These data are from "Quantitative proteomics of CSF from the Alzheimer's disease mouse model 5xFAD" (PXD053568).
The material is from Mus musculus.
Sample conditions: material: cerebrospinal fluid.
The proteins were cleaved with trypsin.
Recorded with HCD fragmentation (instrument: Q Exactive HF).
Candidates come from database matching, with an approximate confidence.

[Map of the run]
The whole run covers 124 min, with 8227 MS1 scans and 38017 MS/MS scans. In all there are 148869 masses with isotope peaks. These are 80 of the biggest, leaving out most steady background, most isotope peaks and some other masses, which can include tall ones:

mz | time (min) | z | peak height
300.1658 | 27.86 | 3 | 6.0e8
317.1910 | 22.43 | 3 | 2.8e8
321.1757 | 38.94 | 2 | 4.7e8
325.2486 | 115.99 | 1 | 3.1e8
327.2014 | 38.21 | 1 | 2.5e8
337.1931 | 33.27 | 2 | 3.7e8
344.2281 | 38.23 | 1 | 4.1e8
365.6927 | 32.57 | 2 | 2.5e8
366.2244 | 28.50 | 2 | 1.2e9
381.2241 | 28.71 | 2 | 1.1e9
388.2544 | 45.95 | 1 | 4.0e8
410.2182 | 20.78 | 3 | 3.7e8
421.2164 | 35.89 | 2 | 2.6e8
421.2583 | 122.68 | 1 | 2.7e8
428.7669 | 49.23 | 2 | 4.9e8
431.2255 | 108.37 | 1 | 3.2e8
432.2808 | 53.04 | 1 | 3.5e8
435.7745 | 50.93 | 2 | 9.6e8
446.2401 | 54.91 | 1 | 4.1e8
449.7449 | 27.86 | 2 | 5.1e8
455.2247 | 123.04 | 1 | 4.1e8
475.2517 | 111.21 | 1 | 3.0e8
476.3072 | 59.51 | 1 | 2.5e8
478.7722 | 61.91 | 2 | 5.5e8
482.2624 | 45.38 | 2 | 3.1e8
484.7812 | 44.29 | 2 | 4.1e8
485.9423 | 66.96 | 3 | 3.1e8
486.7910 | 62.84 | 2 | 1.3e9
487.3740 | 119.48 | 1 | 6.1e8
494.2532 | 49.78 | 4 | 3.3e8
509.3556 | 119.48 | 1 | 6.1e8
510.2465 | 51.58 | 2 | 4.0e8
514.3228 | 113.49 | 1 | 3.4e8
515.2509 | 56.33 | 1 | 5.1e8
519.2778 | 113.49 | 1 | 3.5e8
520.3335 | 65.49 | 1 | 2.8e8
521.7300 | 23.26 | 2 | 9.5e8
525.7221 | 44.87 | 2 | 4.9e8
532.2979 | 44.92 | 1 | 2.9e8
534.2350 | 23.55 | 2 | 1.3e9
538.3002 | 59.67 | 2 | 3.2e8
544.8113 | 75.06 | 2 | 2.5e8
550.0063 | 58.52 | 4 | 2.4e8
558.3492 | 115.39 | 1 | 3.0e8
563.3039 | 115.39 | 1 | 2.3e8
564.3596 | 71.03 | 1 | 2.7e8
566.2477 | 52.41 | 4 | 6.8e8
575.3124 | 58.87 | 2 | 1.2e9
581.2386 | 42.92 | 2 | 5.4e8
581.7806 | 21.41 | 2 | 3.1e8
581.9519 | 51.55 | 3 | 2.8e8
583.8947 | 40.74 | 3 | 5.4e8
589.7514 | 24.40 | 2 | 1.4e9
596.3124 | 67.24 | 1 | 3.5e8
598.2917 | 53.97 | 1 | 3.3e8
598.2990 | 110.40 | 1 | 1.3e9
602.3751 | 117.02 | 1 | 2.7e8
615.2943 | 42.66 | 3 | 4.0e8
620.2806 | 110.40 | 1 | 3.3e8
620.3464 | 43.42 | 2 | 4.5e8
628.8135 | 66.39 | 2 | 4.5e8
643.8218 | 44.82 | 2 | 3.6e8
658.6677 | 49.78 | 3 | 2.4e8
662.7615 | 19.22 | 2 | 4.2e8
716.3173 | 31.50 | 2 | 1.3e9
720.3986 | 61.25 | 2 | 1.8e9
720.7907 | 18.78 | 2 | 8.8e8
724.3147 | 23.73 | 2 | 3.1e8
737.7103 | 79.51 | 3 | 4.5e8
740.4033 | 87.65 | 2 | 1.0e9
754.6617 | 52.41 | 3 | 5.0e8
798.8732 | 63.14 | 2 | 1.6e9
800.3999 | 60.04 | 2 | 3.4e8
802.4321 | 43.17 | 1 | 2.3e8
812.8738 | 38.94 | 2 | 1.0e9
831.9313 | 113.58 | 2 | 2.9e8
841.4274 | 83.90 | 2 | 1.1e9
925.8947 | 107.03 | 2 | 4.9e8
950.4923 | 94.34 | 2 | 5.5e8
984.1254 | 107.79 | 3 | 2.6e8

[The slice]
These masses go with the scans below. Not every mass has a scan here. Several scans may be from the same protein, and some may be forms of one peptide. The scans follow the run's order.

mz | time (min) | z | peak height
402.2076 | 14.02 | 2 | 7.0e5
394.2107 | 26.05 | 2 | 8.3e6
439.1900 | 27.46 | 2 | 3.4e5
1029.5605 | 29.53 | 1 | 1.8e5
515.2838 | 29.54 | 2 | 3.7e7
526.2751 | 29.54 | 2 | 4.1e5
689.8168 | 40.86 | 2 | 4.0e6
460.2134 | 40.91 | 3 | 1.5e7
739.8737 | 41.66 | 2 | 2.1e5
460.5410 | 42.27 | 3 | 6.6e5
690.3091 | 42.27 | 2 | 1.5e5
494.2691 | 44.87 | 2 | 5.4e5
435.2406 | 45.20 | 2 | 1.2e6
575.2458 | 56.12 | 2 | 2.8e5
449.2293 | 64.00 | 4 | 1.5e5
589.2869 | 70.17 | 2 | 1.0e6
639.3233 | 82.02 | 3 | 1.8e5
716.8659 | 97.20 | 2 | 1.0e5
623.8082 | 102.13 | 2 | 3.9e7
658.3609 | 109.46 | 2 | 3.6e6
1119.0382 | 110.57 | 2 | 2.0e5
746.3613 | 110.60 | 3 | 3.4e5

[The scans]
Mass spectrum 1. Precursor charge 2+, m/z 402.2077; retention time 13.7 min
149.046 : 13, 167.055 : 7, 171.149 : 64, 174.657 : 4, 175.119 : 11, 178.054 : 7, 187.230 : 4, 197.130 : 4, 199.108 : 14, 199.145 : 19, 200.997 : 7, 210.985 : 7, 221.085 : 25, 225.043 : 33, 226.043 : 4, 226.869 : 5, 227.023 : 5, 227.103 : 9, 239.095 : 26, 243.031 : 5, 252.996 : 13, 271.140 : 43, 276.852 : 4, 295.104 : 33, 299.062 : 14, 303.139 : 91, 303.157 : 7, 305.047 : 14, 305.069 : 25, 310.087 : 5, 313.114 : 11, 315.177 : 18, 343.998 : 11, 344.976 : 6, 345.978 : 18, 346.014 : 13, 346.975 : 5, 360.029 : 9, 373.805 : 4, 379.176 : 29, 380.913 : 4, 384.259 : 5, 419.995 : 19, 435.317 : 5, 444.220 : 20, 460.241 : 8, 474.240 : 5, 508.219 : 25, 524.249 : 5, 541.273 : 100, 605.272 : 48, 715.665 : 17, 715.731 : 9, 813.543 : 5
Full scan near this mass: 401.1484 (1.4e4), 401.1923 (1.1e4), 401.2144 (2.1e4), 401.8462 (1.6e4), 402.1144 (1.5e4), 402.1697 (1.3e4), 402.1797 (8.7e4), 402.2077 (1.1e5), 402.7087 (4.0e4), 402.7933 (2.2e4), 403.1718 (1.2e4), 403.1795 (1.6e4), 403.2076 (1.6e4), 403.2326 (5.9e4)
Assigned peaks:
- y1, 175.119
- y3, 379.176
- y4, 508.219
- y5, 605.272
- y5++, 303.139
- b2, 199.145
- y3-CH4SO, 315.177
- y4-CH4SO, 444.220
- y5-CH4SO, 541.273
- y5-CH4SO++, 271.140
- a2, 171.149
Best match: VVPEGM(+15.99)R (probable)

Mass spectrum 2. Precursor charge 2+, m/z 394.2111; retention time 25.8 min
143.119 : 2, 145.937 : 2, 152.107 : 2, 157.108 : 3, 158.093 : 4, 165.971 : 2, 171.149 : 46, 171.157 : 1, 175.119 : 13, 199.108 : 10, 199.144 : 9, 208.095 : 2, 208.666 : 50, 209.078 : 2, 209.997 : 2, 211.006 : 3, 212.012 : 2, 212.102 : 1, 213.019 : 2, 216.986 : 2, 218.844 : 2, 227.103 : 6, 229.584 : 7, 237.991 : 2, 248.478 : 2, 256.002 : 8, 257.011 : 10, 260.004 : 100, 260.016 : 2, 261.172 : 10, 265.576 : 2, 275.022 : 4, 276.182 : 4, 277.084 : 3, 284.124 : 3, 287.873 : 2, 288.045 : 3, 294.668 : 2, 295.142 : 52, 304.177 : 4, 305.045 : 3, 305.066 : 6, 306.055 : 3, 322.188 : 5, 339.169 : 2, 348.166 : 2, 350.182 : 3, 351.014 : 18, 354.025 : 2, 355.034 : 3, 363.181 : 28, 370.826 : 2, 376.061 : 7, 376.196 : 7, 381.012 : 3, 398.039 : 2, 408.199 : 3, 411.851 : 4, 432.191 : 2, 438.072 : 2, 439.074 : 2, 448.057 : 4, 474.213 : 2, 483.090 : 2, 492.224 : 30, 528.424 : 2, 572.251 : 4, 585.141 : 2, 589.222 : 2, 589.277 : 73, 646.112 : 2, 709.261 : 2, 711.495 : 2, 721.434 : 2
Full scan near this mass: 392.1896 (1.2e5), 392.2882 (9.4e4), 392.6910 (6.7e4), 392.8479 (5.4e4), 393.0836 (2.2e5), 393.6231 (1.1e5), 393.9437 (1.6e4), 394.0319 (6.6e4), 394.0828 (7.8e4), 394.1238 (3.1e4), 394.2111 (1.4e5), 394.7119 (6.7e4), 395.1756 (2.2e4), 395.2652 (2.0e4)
Relative to scan 1, this peptide measures about 15.99 Da lighter. The peaks in common include that scan's b2 and y1. Moved by the same mass, divided by the ion's charge: scan 1's y3 to 363.181, y4 to 492.224, y5 to 589.277, y5++ to 295.142.
Assigned peaks:
- y1, 175.119
- y3, 363.181
- y4, 492.224
- y5, 589.277
- y5++, 295.142
- b2, 199.144
- y1-H2O, 157.108
- y1-NH3, 158.093
- y4-H2O, 474.213
- y5-NH3, 572.251
- a2, 171.149
- PE-CO internal, 199.108
- PE internal, 227.103
- PEG internal, 284.124
Best match: VVPEGMR (probable)

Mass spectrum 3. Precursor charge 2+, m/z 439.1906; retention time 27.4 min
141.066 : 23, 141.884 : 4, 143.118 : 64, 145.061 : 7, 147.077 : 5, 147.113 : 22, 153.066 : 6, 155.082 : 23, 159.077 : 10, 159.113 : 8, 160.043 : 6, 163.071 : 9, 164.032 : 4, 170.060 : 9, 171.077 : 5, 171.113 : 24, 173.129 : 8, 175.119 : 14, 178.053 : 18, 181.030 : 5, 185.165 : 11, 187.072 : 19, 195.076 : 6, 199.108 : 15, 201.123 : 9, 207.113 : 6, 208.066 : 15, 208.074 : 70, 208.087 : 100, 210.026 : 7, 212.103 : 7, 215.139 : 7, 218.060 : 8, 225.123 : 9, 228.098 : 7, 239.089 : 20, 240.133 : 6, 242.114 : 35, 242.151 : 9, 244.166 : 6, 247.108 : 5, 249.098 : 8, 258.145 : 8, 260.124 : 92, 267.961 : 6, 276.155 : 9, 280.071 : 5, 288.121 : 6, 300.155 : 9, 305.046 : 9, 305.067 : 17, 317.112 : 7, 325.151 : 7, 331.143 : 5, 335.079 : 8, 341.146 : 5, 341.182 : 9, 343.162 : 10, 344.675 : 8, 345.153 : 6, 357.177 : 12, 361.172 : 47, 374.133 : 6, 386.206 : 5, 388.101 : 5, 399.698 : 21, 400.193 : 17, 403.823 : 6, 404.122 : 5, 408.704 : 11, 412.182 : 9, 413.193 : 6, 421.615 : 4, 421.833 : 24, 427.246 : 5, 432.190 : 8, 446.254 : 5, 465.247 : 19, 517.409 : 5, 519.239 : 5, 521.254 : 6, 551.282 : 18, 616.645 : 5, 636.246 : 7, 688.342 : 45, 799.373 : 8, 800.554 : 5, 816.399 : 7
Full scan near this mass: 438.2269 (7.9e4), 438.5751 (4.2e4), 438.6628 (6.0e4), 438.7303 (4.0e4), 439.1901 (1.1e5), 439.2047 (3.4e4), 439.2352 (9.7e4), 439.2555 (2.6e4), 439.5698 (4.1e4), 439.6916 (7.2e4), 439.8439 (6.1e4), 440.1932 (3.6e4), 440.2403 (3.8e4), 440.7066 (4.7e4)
Assigned peaks:
- y2, 163.071
- y3, 260.124
- y4, 361.172
- b2, 187.072
- b3, 300.155
- b4, 357.177
- y2-H2O, 145.061
- y3-H2O, 242.114
- y4-H2O, 343.162
- a2, 159.077
- IGC(+57.02) internal, 331.143
- IGC(+57.02)T internal, 432.190
Best match: ADIGC(+57.02)TPGS (confident)

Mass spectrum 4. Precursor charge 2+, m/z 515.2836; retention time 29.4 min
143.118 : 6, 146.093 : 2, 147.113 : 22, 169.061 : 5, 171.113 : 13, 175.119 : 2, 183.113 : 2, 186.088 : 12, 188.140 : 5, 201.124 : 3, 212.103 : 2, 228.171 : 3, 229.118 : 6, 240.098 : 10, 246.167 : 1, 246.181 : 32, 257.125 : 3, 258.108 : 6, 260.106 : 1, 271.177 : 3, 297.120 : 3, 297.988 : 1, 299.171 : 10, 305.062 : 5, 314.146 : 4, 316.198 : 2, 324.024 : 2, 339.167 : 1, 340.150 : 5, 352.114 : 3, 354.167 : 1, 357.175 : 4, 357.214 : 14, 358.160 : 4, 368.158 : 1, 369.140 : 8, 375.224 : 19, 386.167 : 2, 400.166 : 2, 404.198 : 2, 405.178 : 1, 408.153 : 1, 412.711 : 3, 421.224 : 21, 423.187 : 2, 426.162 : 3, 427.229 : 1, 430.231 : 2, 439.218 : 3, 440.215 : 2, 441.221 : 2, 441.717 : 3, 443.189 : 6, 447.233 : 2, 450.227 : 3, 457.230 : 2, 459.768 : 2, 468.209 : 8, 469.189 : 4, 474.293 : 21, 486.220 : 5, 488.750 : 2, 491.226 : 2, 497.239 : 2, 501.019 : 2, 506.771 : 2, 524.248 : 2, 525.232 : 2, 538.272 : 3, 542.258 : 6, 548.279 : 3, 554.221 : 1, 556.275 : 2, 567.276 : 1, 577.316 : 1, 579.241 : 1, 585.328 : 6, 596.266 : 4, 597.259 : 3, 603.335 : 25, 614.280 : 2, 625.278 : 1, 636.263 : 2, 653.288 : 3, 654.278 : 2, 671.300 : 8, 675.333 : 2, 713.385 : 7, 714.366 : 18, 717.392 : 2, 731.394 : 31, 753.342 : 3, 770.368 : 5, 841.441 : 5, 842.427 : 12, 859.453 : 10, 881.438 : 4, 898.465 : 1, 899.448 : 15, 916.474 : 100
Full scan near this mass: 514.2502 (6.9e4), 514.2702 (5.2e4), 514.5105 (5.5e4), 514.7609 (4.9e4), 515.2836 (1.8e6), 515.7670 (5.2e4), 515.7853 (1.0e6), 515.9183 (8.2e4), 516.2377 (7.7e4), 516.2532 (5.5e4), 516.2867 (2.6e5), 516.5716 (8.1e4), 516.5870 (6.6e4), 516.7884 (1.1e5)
Assigned peaks:
- y1, 147.113
- y2, 246.181
- y3, 375.224
- y4, 474.293
- y5, 603.335
- y6, 731.394
- y7, 859.453
- y7++, 430.231
- y8, 916.474
- b2, 171.113
- b3, 299.171
- b4, 427.229
- b5, 556.275
- y2-H2O, 228.171
- y3-H2O, 357.214
- y5-H2O, 585.328
- y6-H2O, 713.385
- y6-NH3, 714.366
- y7-H2O, 841.441
- y7-NH3, 842.427
- y7-H2O++, 421.224
- y8-H2O, 898.465
- y8-NH3, 899.448
- y8-NH3++, 450.227
- a2, 143.118
- a3, 271.177
- p-NH3++, 506.771
- GQ internal, 186.088
- EV-CO internal, 201.124
- EV internal, 229.118
- QE-H2O internal, 240.098
- QQ internal, 257.125
- QE internal, 258.108
- GQQ internal, 314.146
- QEV-H2O internal, 339.167
- EVE-H2O internal, 340.150
- QEV internal, 357.175
- EVE internal, 358.160
- QQE-H2O internal, 368.158
- QQE internal, 386.167
- GQQE internal, 443.189
- EVEV internal, 457.230
- QEVE internal, 486.220
Best match: IGQQEVEVK (confident)

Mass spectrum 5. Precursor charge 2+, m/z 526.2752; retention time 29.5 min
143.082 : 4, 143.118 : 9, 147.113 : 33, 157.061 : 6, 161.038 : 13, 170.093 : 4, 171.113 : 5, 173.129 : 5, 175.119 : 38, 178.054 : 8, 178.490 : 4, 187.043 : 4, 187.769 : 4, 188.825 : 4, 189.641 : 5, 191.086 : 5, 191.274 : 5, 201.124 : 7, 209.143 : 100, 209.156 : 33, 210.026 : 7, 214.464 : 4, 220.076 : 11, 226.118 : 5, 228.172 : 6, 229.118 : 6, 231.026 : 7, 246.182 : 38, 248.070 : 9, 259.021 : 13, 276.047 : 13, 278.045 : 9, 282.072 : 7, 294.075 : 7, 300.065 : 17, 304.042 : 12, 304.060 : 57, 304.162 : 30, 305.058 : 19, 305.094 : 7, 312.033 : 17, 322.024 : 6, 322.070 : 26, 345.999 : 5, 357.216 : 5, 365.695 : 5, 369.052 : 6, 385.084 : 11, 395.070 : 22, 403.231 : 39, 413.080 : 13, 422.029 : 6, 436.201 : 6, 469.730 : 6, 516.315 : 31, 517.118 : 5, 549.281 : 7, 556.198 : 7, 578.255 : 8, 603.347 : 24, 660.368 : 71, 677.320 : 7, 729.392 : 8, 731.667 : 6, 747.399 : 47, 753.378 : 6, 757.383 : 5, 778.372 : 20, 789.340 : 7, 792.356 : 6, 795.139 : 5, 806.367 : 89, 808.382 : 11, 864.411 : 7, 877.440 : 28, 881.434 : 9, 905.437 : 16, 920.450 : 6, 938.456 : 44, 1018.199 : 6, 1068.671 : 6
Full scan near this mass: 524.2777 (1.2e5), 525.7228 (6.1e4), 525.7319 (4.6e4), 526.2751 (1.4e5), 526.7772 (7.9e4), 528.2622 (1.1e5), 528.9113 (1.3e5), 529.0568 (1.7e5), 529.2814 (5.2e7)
Relative to scan 4, this peptide measures about 21.98 Da heavier. Shared peaks include that scan's b2, y1 and y2. Moved by the same mass: that scan's b5 to 578.255, y6 to 753.378, y7 to 881.434, y8 to 938.456.
Assigned peaks:
- y1, 147.113
- y2, 246.182
- y6, 753.378
- y7, 881.434
- y8, 938.456
- y8++, 469.730
- b2, 171.113
- b5, 578.255
- b6, 677.320
- b7, 806.367
- b8, 905.437
- y2-H2O, 228.172
- y3-H2O, 357.216
- y7-NH3, 864.411
- y8-H2O, 920.450
- b7-NH3, 789.340
- a2, 143.118
- a7, 778.372
- a8, 877.440
Best match: IGQQEVEVK and a sodium ion in place of a proton (+21.982 Da), position not fixed by the fragments (probable)

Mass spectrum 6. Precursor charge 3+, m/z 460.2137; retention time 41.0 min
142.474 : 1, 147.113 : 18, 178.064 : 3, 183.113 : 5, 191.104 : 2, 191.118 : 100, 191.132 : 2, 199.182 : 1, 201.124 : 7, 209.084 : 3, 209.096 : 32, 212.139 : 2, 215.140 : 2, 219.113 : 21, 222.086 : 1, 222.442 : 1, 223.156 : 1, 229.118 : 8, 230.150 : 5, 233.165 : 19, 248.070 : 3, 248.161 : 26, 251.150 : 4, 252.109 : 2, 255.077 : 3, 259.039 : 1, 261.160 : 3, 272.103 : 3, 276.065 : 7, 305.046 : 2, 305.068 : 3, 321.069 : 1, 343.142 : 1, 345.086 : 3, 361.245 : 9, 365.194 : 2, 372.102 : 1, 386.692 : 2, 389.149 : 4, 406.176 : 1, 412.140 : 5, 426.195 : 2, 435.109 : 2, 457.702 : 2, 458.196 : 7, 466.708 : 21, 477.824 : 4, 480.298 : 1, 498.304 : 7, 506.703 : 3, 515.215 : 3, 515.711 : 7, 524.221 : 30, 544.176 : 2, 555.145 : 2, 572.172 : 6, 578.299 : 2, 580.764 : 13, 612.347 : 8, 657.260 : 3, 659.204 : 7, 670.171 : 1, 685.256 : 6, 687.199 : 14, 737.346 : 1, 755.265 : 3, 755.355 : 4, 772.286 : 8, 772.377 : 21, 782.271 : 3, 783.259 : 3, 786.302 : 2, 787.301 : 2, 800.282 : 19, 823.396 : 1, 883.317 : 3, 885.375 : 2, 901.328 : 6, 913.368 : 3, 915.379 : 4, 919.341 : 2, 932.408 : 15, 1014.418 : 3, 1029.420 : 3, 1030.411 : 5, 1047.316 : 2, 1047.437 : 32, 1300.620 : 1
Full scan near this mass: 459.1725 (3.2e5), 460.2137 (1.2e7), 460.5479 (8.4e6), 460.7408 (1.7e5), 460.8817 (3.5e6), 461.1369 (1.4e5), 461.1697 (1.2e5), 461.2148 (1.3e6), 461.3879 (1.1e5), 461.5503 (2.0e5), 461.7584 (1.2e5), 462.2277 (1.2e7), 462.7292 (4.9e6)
Assigned peaks:
- y1, 147.113
- y2, 248.161
- y3, 361.245
- y4, 498.304
- y5, 612.347
- y6, 772.377
- y6++, 386.692
- y7, 932.408
- y7++, 466.708
- y8, 1047.437
- y8++, 524.221
- y9++, 580.764
- b2, 219.113
- y2-H2O, 230.150
- y4-H2O, 480.298
- y6-NH3, 755.355
- y7-NH3, 915.379
- y7-H2O++, 457.702
- y7-NH3++, 458.196
- y8-H2O, 1029.420
- y8-NH3, 1030.411
- y8-H2O++, 515.215
- y8-NH3++, 515.711
- a2, 191.118
- ID-CO internal, 201.124
- IT internal, 215.140
- HI-CO internal, 223.156
- ID internal, 229.118
- FI-CO internal, 233.165
- DC(+57.02)-CO internal, 248.070
- HI internal, 251.150
- NH internal, 252.109
- FI internal, 261.160
- DC(+57.02) internal, 276.065
- C(+57.02)C(+57.02) internal, 321.069
- NHI internal, 365.194
- IDC(+57.02) internal, 389.149
- C(+57.02)NH internal, 412.140
- C(+57.02)C(+57.02)N internal, 435.109
- C(+57.02)C(+57.02)NH internal, 572.172
Best match: AFIDC(+57.02)C(+57.02)NHITK (confident)

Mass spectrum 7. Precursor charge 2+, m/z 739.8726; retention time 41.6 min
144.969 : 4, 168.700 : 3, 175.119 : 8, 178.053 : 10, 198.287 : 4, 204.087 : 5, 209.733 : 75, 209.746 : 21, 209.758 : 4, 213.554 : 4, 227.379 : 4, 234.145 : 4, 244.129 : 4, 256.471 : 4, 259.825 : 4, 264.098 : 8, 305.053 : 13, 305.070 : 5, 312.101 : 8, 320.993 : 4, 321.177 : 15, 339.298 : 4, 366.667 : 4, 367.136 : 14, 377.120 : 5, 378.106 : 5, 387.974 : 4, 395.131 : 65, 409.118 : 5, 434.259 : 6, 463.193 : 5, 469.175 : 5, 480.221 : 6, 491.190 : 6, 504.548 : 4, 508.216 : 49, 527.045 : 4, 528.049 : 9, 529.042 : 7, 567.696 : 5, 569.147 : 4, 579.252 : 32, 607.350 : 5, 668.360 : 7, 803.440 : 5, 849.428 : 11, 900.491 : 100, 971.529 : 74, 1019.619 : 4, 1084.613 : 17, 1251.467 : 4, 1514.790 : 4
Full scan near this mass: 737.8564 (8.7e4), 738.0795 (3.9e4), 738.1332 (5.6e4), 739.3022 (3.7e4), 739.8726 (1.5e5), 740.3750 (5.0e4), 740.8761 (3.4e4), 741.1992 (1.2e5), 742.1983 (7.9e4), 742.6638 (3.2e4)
Assigned peaks:
- y1, 175.119
- y7, 803.440
- y8, 900.491
- y9, 971.529
- y10, 1084.613
- y12++, 668.360
- b3, 395.131
- b4, 508.216
- b5, 579.252
- b3-H2O, 377.120
- b3-NH3, 378.106
- b4-NH3, 491.190
- a3, 367.136
- a4, 480.221
Best match: (+27.99)-DNHLAPGQQTTLR (likely)

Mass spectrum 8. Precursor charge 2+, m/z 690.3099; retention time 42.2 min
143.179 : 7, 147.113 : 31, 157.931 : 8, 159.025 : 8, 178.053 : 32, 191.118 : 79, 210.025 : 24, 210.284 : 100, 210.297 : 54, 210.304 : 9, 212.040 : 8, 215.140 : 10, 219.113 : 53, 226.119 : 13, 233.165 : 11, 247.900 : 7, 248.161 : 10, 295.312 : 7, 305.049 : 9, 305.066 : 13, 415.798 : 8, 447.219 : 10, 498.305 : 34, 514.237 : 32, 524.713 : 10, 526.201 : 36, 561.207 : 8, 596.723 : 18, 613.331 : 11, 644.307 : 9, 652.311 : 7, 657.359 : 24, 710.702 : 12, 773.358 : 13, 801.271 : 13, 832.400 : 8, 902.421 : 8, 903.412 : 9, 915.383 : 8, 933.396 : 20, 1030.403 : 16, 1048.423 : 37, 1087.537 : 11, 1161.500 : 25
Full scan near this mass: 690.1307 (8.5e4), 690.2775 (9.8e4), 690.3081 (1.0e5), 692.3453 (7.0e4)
Compared with scan 6, the neutral mass is about 0.99 Da heavier. The peaks in common include scan 6's b2, y1, y2 and y4. Shifted by that mass, divided by the ion's charge: that scan's y5 to 613.331, y6 to 773.358, y7 to 933.396, y8 to 1048.423, y8++ to 524.713.
Assigned peaks:
- y1, 147.113
- y2, 248.161
- y4, 498.305
- y5, 613.331
- y6, 773.358
- y7, 933.396
- y8, 1048.423
- y8++, 524.713
- y9, 1161.500
- b2, 219.113
- b4, 447.219
- y7-H2O, 915.383
- y8-H2O, 1030.403
- a2, 191.118
- IT internal, 215.140
Best match: AFIDC(+57.02)C(+57.02)N(+0.98)HITK (confident)

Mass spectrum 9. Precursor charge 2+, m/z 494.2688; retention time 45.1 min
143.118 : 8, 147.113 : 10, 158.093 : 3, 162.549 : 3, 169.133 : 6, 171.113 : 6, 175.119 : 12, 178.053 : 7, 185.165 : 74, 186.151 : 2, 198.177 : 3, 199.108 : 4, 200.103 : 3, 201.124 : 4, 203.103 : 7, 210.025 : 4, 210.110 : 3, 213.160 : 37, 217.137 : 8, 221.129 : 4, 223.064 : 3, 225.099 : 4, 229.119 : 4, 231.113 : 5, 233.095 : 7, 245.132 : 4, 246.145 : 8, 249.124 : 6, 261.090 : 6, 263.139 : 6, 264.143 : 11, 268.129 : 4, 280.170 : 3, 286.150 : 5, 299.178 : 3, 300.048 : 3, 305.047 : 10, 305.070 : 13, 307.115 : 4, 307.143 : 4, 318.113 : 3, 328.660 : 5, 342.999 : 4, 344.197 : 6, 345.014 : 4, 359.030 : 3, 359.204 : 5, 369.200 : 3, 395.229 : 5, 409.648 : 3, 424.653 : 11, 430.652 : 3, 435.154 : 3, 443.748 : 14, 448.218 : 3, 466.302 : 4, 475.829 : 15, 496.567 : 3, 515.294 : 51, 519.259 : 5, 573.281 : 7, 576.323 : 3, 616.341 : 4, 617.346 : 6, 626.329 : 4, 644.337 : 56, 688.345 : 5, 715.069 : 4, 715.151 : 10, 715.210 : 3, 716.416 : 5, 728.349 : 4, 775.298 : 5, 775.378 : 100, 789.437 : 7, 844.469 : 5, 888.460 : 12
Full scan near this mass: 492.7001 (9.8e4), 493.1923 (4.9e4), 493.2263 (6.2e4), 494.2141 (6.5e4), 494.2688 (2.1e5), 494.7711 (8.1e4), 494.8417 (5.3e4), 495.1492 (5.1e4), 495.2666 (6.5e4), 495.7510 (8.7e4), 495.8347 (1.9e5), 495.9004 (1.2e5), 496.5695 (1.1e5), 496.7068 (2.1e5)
Assigned peaks:
- y2, 203.103
- y3, 359.204
- y5, 515.294
- y6, 644.337
- y7, 775.378
- y8, 888.460
- b2, 213.160
- b3, 344.197
- y4-NH3++, 221.129
- y6-H2O, 626.329
- a2, 185.165
- LM-CO internal, 217.137
- ME-CO internal, 233.095
- LM internal, 245.132
- ME internal, 261.090
- MEG internal, 318.113
Best match: VLMEGVRPS (confident)

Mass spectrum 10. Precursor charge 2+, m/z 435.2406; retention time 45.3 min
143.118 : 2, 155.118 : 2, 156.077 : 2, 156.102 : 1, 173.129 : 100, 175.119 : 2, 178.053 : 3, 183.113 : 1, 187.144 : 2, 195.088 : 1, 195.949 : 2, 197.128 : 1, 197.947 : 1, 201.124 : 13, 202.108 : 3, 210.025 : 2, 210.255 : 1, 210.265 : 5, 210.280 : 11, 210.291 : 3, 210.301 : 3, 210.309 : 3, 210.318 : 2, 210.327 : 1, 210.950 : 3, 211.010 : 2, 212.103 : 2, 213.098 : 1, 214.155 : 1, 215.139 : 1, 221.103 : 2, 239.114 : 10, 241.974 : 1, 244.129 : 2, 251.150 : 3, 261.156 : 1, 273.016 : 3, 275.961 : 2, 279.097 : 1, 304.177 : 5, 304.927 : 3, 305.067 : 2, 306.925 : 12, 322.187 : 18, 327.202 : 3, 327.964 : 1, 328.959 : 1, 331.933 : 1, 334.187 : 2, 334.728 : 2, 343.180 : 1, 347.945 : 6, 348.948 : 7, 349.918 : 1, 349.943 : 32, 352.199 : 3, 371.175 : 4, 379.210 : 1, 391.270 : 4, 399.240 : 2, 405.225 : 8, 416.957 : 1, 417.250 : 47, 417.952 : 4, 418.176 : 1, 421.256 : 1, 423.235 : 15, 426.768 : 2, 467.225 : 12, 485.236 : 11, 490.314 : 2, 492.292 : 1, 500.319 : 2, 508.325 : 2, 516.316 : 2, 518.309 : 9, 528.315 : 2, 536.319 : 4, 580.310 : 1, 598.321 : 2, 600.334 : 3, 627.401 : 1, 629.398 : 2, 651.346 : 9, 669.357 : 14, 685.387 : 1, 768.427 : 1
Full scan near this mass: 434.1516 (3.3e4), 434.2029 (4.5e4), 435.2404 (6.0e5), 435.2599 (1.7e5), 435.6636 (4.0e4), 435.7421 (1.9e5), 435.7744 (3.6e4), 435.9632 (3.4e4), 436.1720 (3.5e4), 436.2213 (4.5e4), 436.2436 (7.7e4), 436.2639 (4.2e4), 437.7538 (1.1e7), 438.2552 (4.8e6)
Assigned peaks:
- y4, 485.236
- y5, 598.321
- y6, 669.357
- y7, 768.427
- b2, 201.124
- y4-H2O, 467.225
- y5-H2O, 580.310
- y6-H2O, 651.346
- b2-H2O, 183.113
- a2, 173.129
- AIH internal, 322.187
- IHT-H2O internal, 334.187
- IHT internal, 352.199
- VAIH internal, 421.256
- AIHT internal, 423.235
Best match: TVAIHTLD (confident)

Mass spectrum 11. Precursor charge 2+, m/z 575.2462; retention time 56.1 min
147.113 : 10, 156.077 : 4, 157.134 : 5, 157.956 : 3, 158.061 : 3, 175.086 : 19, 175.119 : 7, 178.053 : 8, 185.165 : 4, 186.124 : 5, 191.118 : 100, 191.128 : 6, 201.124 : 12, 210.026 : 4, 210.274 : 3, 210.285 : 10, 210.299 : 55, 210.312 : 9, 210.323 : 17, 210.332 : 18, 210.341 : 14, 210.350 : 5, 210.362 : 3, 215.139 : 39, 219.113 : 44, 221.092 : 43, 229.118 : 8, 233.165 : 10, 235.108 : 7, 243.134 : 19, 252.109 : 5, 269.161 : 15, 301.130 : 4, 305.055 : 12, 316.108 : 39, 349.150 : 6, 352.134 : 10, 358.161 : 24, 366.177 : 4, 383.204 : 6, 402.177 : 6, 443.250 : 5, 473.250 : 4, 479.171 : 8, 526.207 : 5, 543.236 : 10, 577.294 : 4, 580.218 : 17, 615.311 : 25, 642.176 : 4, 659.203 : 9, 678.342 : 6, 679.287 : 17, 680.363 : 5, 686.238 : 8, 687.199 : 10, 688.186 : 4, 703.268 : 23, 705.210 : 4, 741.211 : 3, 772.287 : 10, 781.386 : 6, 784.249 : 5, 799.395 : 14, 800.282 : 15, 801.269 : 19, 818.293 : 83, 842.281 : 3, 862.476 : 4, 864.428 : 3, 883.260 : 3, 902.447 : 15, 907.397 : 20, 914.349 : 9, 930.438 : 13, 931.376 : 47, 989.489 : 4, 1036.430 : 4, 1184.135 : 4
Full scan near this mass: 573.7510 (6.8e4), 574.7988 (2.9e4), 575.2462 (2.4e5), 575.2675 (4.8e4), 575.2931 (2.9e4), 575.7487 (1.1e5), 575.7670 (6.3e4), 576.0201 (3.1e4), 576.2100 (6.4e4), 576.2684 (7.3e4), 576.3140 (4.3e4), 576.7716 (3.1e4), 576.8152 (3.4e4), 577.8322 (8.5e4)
Compared with scan 6, the neutral mass is about 229.14 Da lighter. Shared peaks include that scan's b2. Moved by the same mass, divided by the ion's charge: scan 6's y4 to 269.161 (y2 here), y5 to 383.204 (y3 here), y6 to 543.236 (y4 here), y7 to 703.268 (y5 here), y7++ to 352.134 (y5++ here).
Assigned peaks:
- y2, 269.161
- y3, 383.204
- y4, 543.236
- y5, 703.268
- y5++, 352.134
- y6, 818.293
- y7, 931.376
- b2, 219.113
- y3-NH3, 366.177
- y4-NH3, 526.207
- y5-NH3, 686.238
- y6-H2O, 800.282
- y6-NH3, 801.269
- y7-NH3, 914.349
- a2, 191.118
Best match: AFIDC(+57.02)C(+57.02)NHI (confident)

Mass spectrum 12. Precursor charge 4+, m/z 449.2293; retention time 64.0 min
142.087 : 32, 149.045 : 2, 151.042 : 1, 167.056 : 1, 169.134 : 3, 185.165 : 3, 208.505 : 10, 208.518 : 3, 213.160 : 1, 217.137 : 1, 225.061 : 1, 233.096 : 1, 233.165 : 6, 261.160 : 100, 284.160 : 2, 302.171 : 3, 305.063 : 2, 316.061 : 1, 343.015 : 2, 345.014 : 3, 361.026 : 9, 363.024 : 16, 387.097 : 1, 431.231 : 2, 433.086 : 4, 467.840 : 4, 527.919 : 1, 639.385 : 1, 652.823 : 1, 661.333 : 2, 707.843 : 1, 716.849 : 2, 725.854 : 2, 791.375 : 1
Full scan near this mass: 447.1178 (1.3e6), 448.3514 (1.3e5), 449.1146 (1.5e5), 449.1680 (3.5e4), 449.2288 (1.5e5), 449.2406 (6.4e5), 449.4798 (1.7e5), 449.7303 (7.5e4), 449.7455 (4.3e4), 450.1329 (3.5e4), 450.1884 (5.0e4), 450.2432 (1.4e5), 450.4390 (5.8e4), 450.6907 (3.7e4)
Assigned peaks:
- y13++, 661.333
- y14++, 725.854
- y15++, 791.375
- y15+++, 527.919
- b2, 213.160
- y13-NH3++, 652.823
- y14-H2O++, 716.849
- a2, 185.165
Best match: VLMEGVRPSNADALVGK with a calcium ion in place of two protons (+37.947 Da); the site is not settled (possible)

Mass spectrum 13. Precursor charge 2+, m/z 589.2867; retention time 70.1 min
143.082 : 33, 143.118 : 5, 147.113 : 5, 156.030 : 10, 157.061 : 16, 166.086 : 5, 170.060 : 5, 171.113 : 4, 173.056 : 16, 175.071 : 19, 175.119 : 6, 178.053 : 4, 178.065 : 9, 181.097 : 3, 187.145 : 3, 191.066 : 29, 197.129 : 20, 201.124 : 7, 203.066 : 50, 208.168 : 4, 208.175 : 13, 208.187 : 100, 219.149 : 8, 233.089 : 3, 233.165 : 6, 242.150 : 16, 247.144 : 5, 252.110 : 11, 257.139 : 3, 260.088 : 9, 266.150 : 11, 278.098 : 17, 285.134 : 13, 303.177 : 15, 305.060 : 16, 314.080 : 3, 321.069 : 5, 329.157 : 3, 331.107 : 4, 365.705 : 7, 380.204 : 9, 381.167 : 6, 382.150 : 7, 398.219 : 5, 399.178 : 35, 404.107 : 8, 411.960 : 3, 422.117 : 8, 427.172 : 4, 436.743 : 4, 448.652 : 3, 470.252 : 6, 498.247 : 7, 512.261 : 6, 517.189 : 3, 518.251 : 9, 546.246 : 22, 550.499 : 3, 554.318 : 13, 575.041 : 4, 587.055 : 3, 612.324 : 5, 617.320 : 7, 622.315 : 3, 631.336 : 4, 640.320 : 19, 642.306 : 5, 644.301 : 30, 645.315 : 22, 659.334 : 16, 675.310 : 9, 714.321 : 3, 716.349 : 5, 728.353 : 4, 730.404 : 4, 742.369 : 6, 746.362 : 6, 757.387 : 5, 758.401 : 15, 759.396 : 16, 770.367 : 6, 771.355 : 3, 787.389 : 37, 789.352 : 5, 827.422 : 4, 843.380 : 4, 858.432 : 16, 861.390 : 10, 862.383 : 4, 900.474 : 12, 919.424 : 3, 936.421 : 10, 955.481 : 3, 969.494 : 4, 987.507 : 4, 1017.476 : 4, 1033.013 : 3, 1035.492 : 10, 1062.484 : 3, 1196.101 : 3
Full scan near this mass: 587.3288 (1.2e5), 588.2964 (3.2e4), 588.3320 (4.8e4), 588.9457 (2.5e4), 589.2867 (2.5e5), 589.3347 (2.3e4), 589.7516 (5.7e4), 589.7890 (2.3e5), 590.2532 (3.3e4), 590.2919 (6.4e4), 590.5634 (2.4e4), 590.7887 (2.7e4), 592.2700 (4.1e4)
Assigned peaks:
- y2, 191.066
- y3, 278.098
- y6, 675.310
- y7, 789.352
- y8, 936.421
- y9, 1035.492
- y9++, 518.251
- b2, 143.082
- b3, 242.150
- b6, 640.320
- b7, 787.389
- b8, 900.474
- b9, 987.507
- y2-H2O, 173.056
- y3-H2O, 260.088
- y6-H2O++, 329.157
- y9-H2O, 1017.476
- b6-H2O, 622.315
- b7-NH3, 770.367
- b9-H2O, 969.494
- a6, 612.324
- a7, 759.396
- HFI internal, 398.219
- FNH internal, 399.178
- VFNH internal, 498.247
- NHFI internal, 512.261
- FNHF internal, 546.246
Best match: AAVFNHFISDG (confident)

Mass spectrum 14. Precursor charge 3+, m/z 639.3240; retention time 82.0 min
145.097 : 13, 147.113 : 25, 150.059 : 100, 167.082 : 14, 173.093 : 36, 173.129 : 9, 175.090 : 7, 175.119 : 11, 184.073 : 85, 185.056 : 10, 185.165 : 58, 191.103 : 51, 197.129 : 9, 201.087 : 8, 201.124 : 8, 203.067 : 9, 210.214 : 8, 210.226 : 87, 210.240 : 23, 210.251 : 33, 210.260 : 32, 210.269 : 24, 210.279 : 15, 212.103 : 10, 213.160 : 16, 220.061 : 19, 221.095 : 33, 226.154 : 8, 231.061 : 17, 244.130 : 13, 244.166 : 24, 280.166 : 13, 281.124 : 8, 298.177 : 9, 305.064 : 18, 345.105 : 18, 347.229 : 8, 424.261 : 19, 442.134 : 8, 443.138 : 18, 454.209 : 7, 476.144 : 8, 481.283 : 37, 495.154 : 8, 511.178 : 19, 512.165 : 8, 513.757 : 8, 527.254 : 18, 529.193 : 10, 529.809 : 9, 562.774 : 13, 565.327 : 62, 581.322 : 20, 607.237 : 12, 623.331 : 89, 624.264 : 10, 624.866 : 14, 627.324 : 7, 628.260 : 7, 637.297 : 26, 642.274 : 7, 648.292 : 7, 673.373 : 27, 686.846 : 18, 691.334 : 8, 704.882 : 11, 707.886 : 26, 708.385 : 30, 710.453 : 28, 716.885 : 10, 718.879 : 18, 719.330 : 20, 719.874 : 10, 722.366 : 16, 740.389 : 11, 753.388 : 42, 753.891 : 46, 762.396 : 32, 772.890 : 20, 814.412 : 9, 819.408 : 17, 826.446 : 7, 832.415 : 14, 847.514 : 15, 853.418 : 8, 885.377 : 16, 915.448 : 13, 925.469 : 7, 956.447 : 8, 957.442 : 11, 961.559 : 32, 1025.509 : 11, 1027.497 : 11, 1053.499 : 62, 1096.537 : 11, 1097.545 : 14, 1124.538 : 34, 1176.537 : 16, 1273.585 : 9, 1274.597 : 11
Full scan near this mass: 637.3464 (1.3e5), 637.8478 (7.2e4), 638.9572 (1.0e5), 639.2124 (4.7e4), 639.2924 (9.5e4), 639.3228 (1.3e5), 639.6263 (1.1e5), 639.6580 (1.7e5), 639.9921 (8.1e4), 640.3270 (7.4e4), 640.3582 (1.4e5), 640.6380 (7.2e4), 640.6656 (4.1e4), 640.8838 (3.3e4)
Assigned peaks:
- y2, 191.103
- b6, 710.453
- b7, 847.514
- b7++, 424.261
- b8, 961.559
- b8++, 481.283
- b9++, 529.809
- b10++, 565.327
- b12++, 718.879
- b13++, 762.396
- y2-H2O, 173.093
- y3-H2O, 244.130
- b13-H2O++, 753.388
- b14-NH3++, 819.408
- b13-H2O++ 13C, 753.891
Best match: VRVELLHNPAFC(+57.02)SMATA (confident)

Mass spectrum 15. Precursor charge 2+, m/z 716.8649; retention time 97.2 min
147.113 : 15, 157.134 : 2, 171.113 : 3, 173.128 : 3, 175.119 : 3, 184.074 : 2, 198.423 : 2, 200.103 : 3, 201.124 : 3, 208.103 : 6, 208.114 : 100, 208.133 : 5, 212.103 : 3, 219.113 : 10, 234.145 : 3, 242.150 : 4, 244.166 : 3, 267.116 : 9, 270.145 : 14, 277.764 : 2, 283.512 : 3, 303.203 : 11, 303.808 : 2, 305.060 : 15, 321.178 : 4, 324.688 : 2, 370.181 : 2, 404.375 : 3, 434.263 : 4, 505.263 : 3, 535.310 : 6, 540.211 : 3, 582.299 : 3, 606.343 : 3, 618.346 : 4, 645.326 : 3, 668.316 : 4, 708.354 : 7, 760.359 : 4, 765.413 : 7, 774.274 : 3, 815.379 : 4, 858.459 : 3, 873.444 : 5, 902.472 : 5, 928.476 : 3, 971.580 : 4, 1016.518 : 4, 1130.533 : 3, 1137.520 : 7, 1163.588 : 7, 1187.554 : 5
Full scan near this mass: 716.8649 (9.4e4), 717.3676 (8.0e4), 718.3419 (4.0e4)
Assigned peaks:
- y1, 147.113
- y3, 303.203
- y5, 505.263
- y6, 618.346
- y7, 765.413
- y8, 902.472
- y9, 1016.518
- y10, 1163.588
- y10++, 582.299
- b3, 270.145
- b6, 668.316
- b7, 815.379
- b8, 928.476
- b10, 1130.533
- b11, 1187.554
- a3, 242.150
- p-NH3++, 708.354
Best match: (+27.99)-AAVFNHFISDGVK (probable)

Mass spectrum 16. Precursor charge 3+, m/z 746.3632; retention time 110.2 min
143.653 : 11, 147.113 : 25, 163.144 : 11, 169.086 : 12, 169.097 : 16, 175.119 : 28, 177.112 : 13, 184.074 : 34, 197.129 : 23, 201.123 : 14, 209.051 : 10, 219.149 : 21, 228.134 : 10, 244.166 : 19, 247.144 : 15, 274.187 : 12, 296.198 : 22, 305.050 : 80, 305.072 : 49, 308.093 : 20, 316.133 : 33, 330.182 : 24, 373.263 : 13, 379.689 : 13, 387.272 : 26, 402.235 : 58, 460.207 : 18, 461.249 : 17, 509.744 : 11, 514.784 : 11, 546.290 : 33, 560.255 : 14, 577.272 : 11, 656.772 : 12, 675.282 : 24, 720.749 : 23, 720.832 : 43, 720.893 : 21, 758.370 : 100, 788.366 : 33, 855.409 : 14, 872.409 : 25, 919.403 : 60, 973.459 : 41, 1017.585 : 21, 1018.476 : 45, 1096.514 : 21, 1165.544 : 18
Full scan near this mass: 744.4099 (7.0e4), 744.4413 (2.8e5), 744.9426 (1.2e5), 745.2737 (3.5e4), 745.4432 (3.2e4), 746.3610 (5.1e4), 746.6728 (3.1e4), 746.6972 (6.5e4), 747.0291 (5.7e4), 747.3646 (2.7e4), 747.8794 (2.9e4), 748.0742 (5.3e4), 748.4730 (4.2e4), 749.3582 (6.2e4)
Assigned peaks:
- y1, 147.113
- y4, 402.235
- y6, 546.290
- y8, 758.370
- y8++, 379.689
- y9, 872.409
- y10, 973.459
- b2, 169.097
- b3, 316.133
- b5, 560.255
- b6, 675.282
- b7, 788.366
- b8, 919.403
- b9, 1018.476
- b10, 1165.544
- b8-CH4SO, 855.409
- VT internal, 201.123
- VF-CO internal, 219.149
- VF internal, 247.144
Best match: PAM(+15.99)PFDLMVFVTNPDGSPASK (confident)

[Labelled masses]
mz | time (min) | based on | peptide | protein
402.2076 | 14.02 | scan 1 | VVPEGM(+15.99)R | C3
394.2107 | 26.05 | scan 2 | VVPEGMR | C3
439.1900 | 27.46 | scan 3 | ADIGC(+57.02)TPGS | C3
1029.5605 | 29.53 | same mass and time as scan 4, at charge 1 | IGQQEVEVK | C3
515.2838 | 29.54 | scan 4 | IGQQEVEVK | C3
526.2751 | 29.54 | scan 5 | IGQQEVEVK with a sodium ion in place of a proton (+21.982 Da); the site is not settled | C3
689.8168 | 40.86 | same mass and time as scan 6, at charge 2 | AFIDC(+57.02)C(+57.02)NHITK | C3
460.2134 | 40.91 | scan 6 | AFIDC(+57.02)C(+57.02)NHITK | C3
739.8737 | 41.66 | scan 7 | (+27.99)-DNHLAPGQQTTLR (uncertain) | C3, if the peptide is right
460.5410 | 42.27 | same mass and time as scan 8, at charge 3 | AFIDC(+57.02)C(+57.02)N(+0.98)HITK | C3
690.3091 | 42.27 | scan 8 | AFIDC(+57.02)C(+57.02)N(+0.98)HITK | C3
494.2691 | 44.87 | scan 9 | VLMEGVRPS | C3
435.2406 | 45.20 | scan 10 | TVAIHTLD | C3
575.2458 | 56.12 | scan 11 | AFIDC(+57.02)C(+57.02)NHI | C3
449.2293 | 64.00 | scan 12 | VLMEGVRPSNADALVGK and a calcium ion in place of two protons (+37.947 Da), position not fixed by the fragments (only a guess) | C3, if the peptide is right
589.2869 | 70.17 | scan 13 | AAVFNHFISDG | C3
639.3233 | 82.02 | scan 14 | VRVELLHNPAFC(+57.02)SMATA | C3
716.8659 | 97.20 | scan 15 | (+27.99)-AAVFNHFISDGVK | C3
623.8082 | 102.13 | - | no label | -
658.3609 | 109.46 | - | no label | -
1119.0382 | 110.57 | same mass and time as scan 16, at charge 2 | PAM(+15.99)PFDLMVFVTNPDGSPASK | C3
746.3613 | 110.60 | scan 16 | PAM(+15.99)PFDLMVFVTNPDGSPASK | C3

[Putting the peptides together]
- Scans 1, 2, 3, 4, 5, 6, 8, 9, 10, 11, 13, 14, 15 and 16: 11 peptides of Complement C3 (C3, P01027). These scans cover residues 307-315, 367-387, 622-630, 723-733, 862-878, 905-926, 931-937 and 941-948 of its 1663 residues. Scans 7 and 12 may belong here too.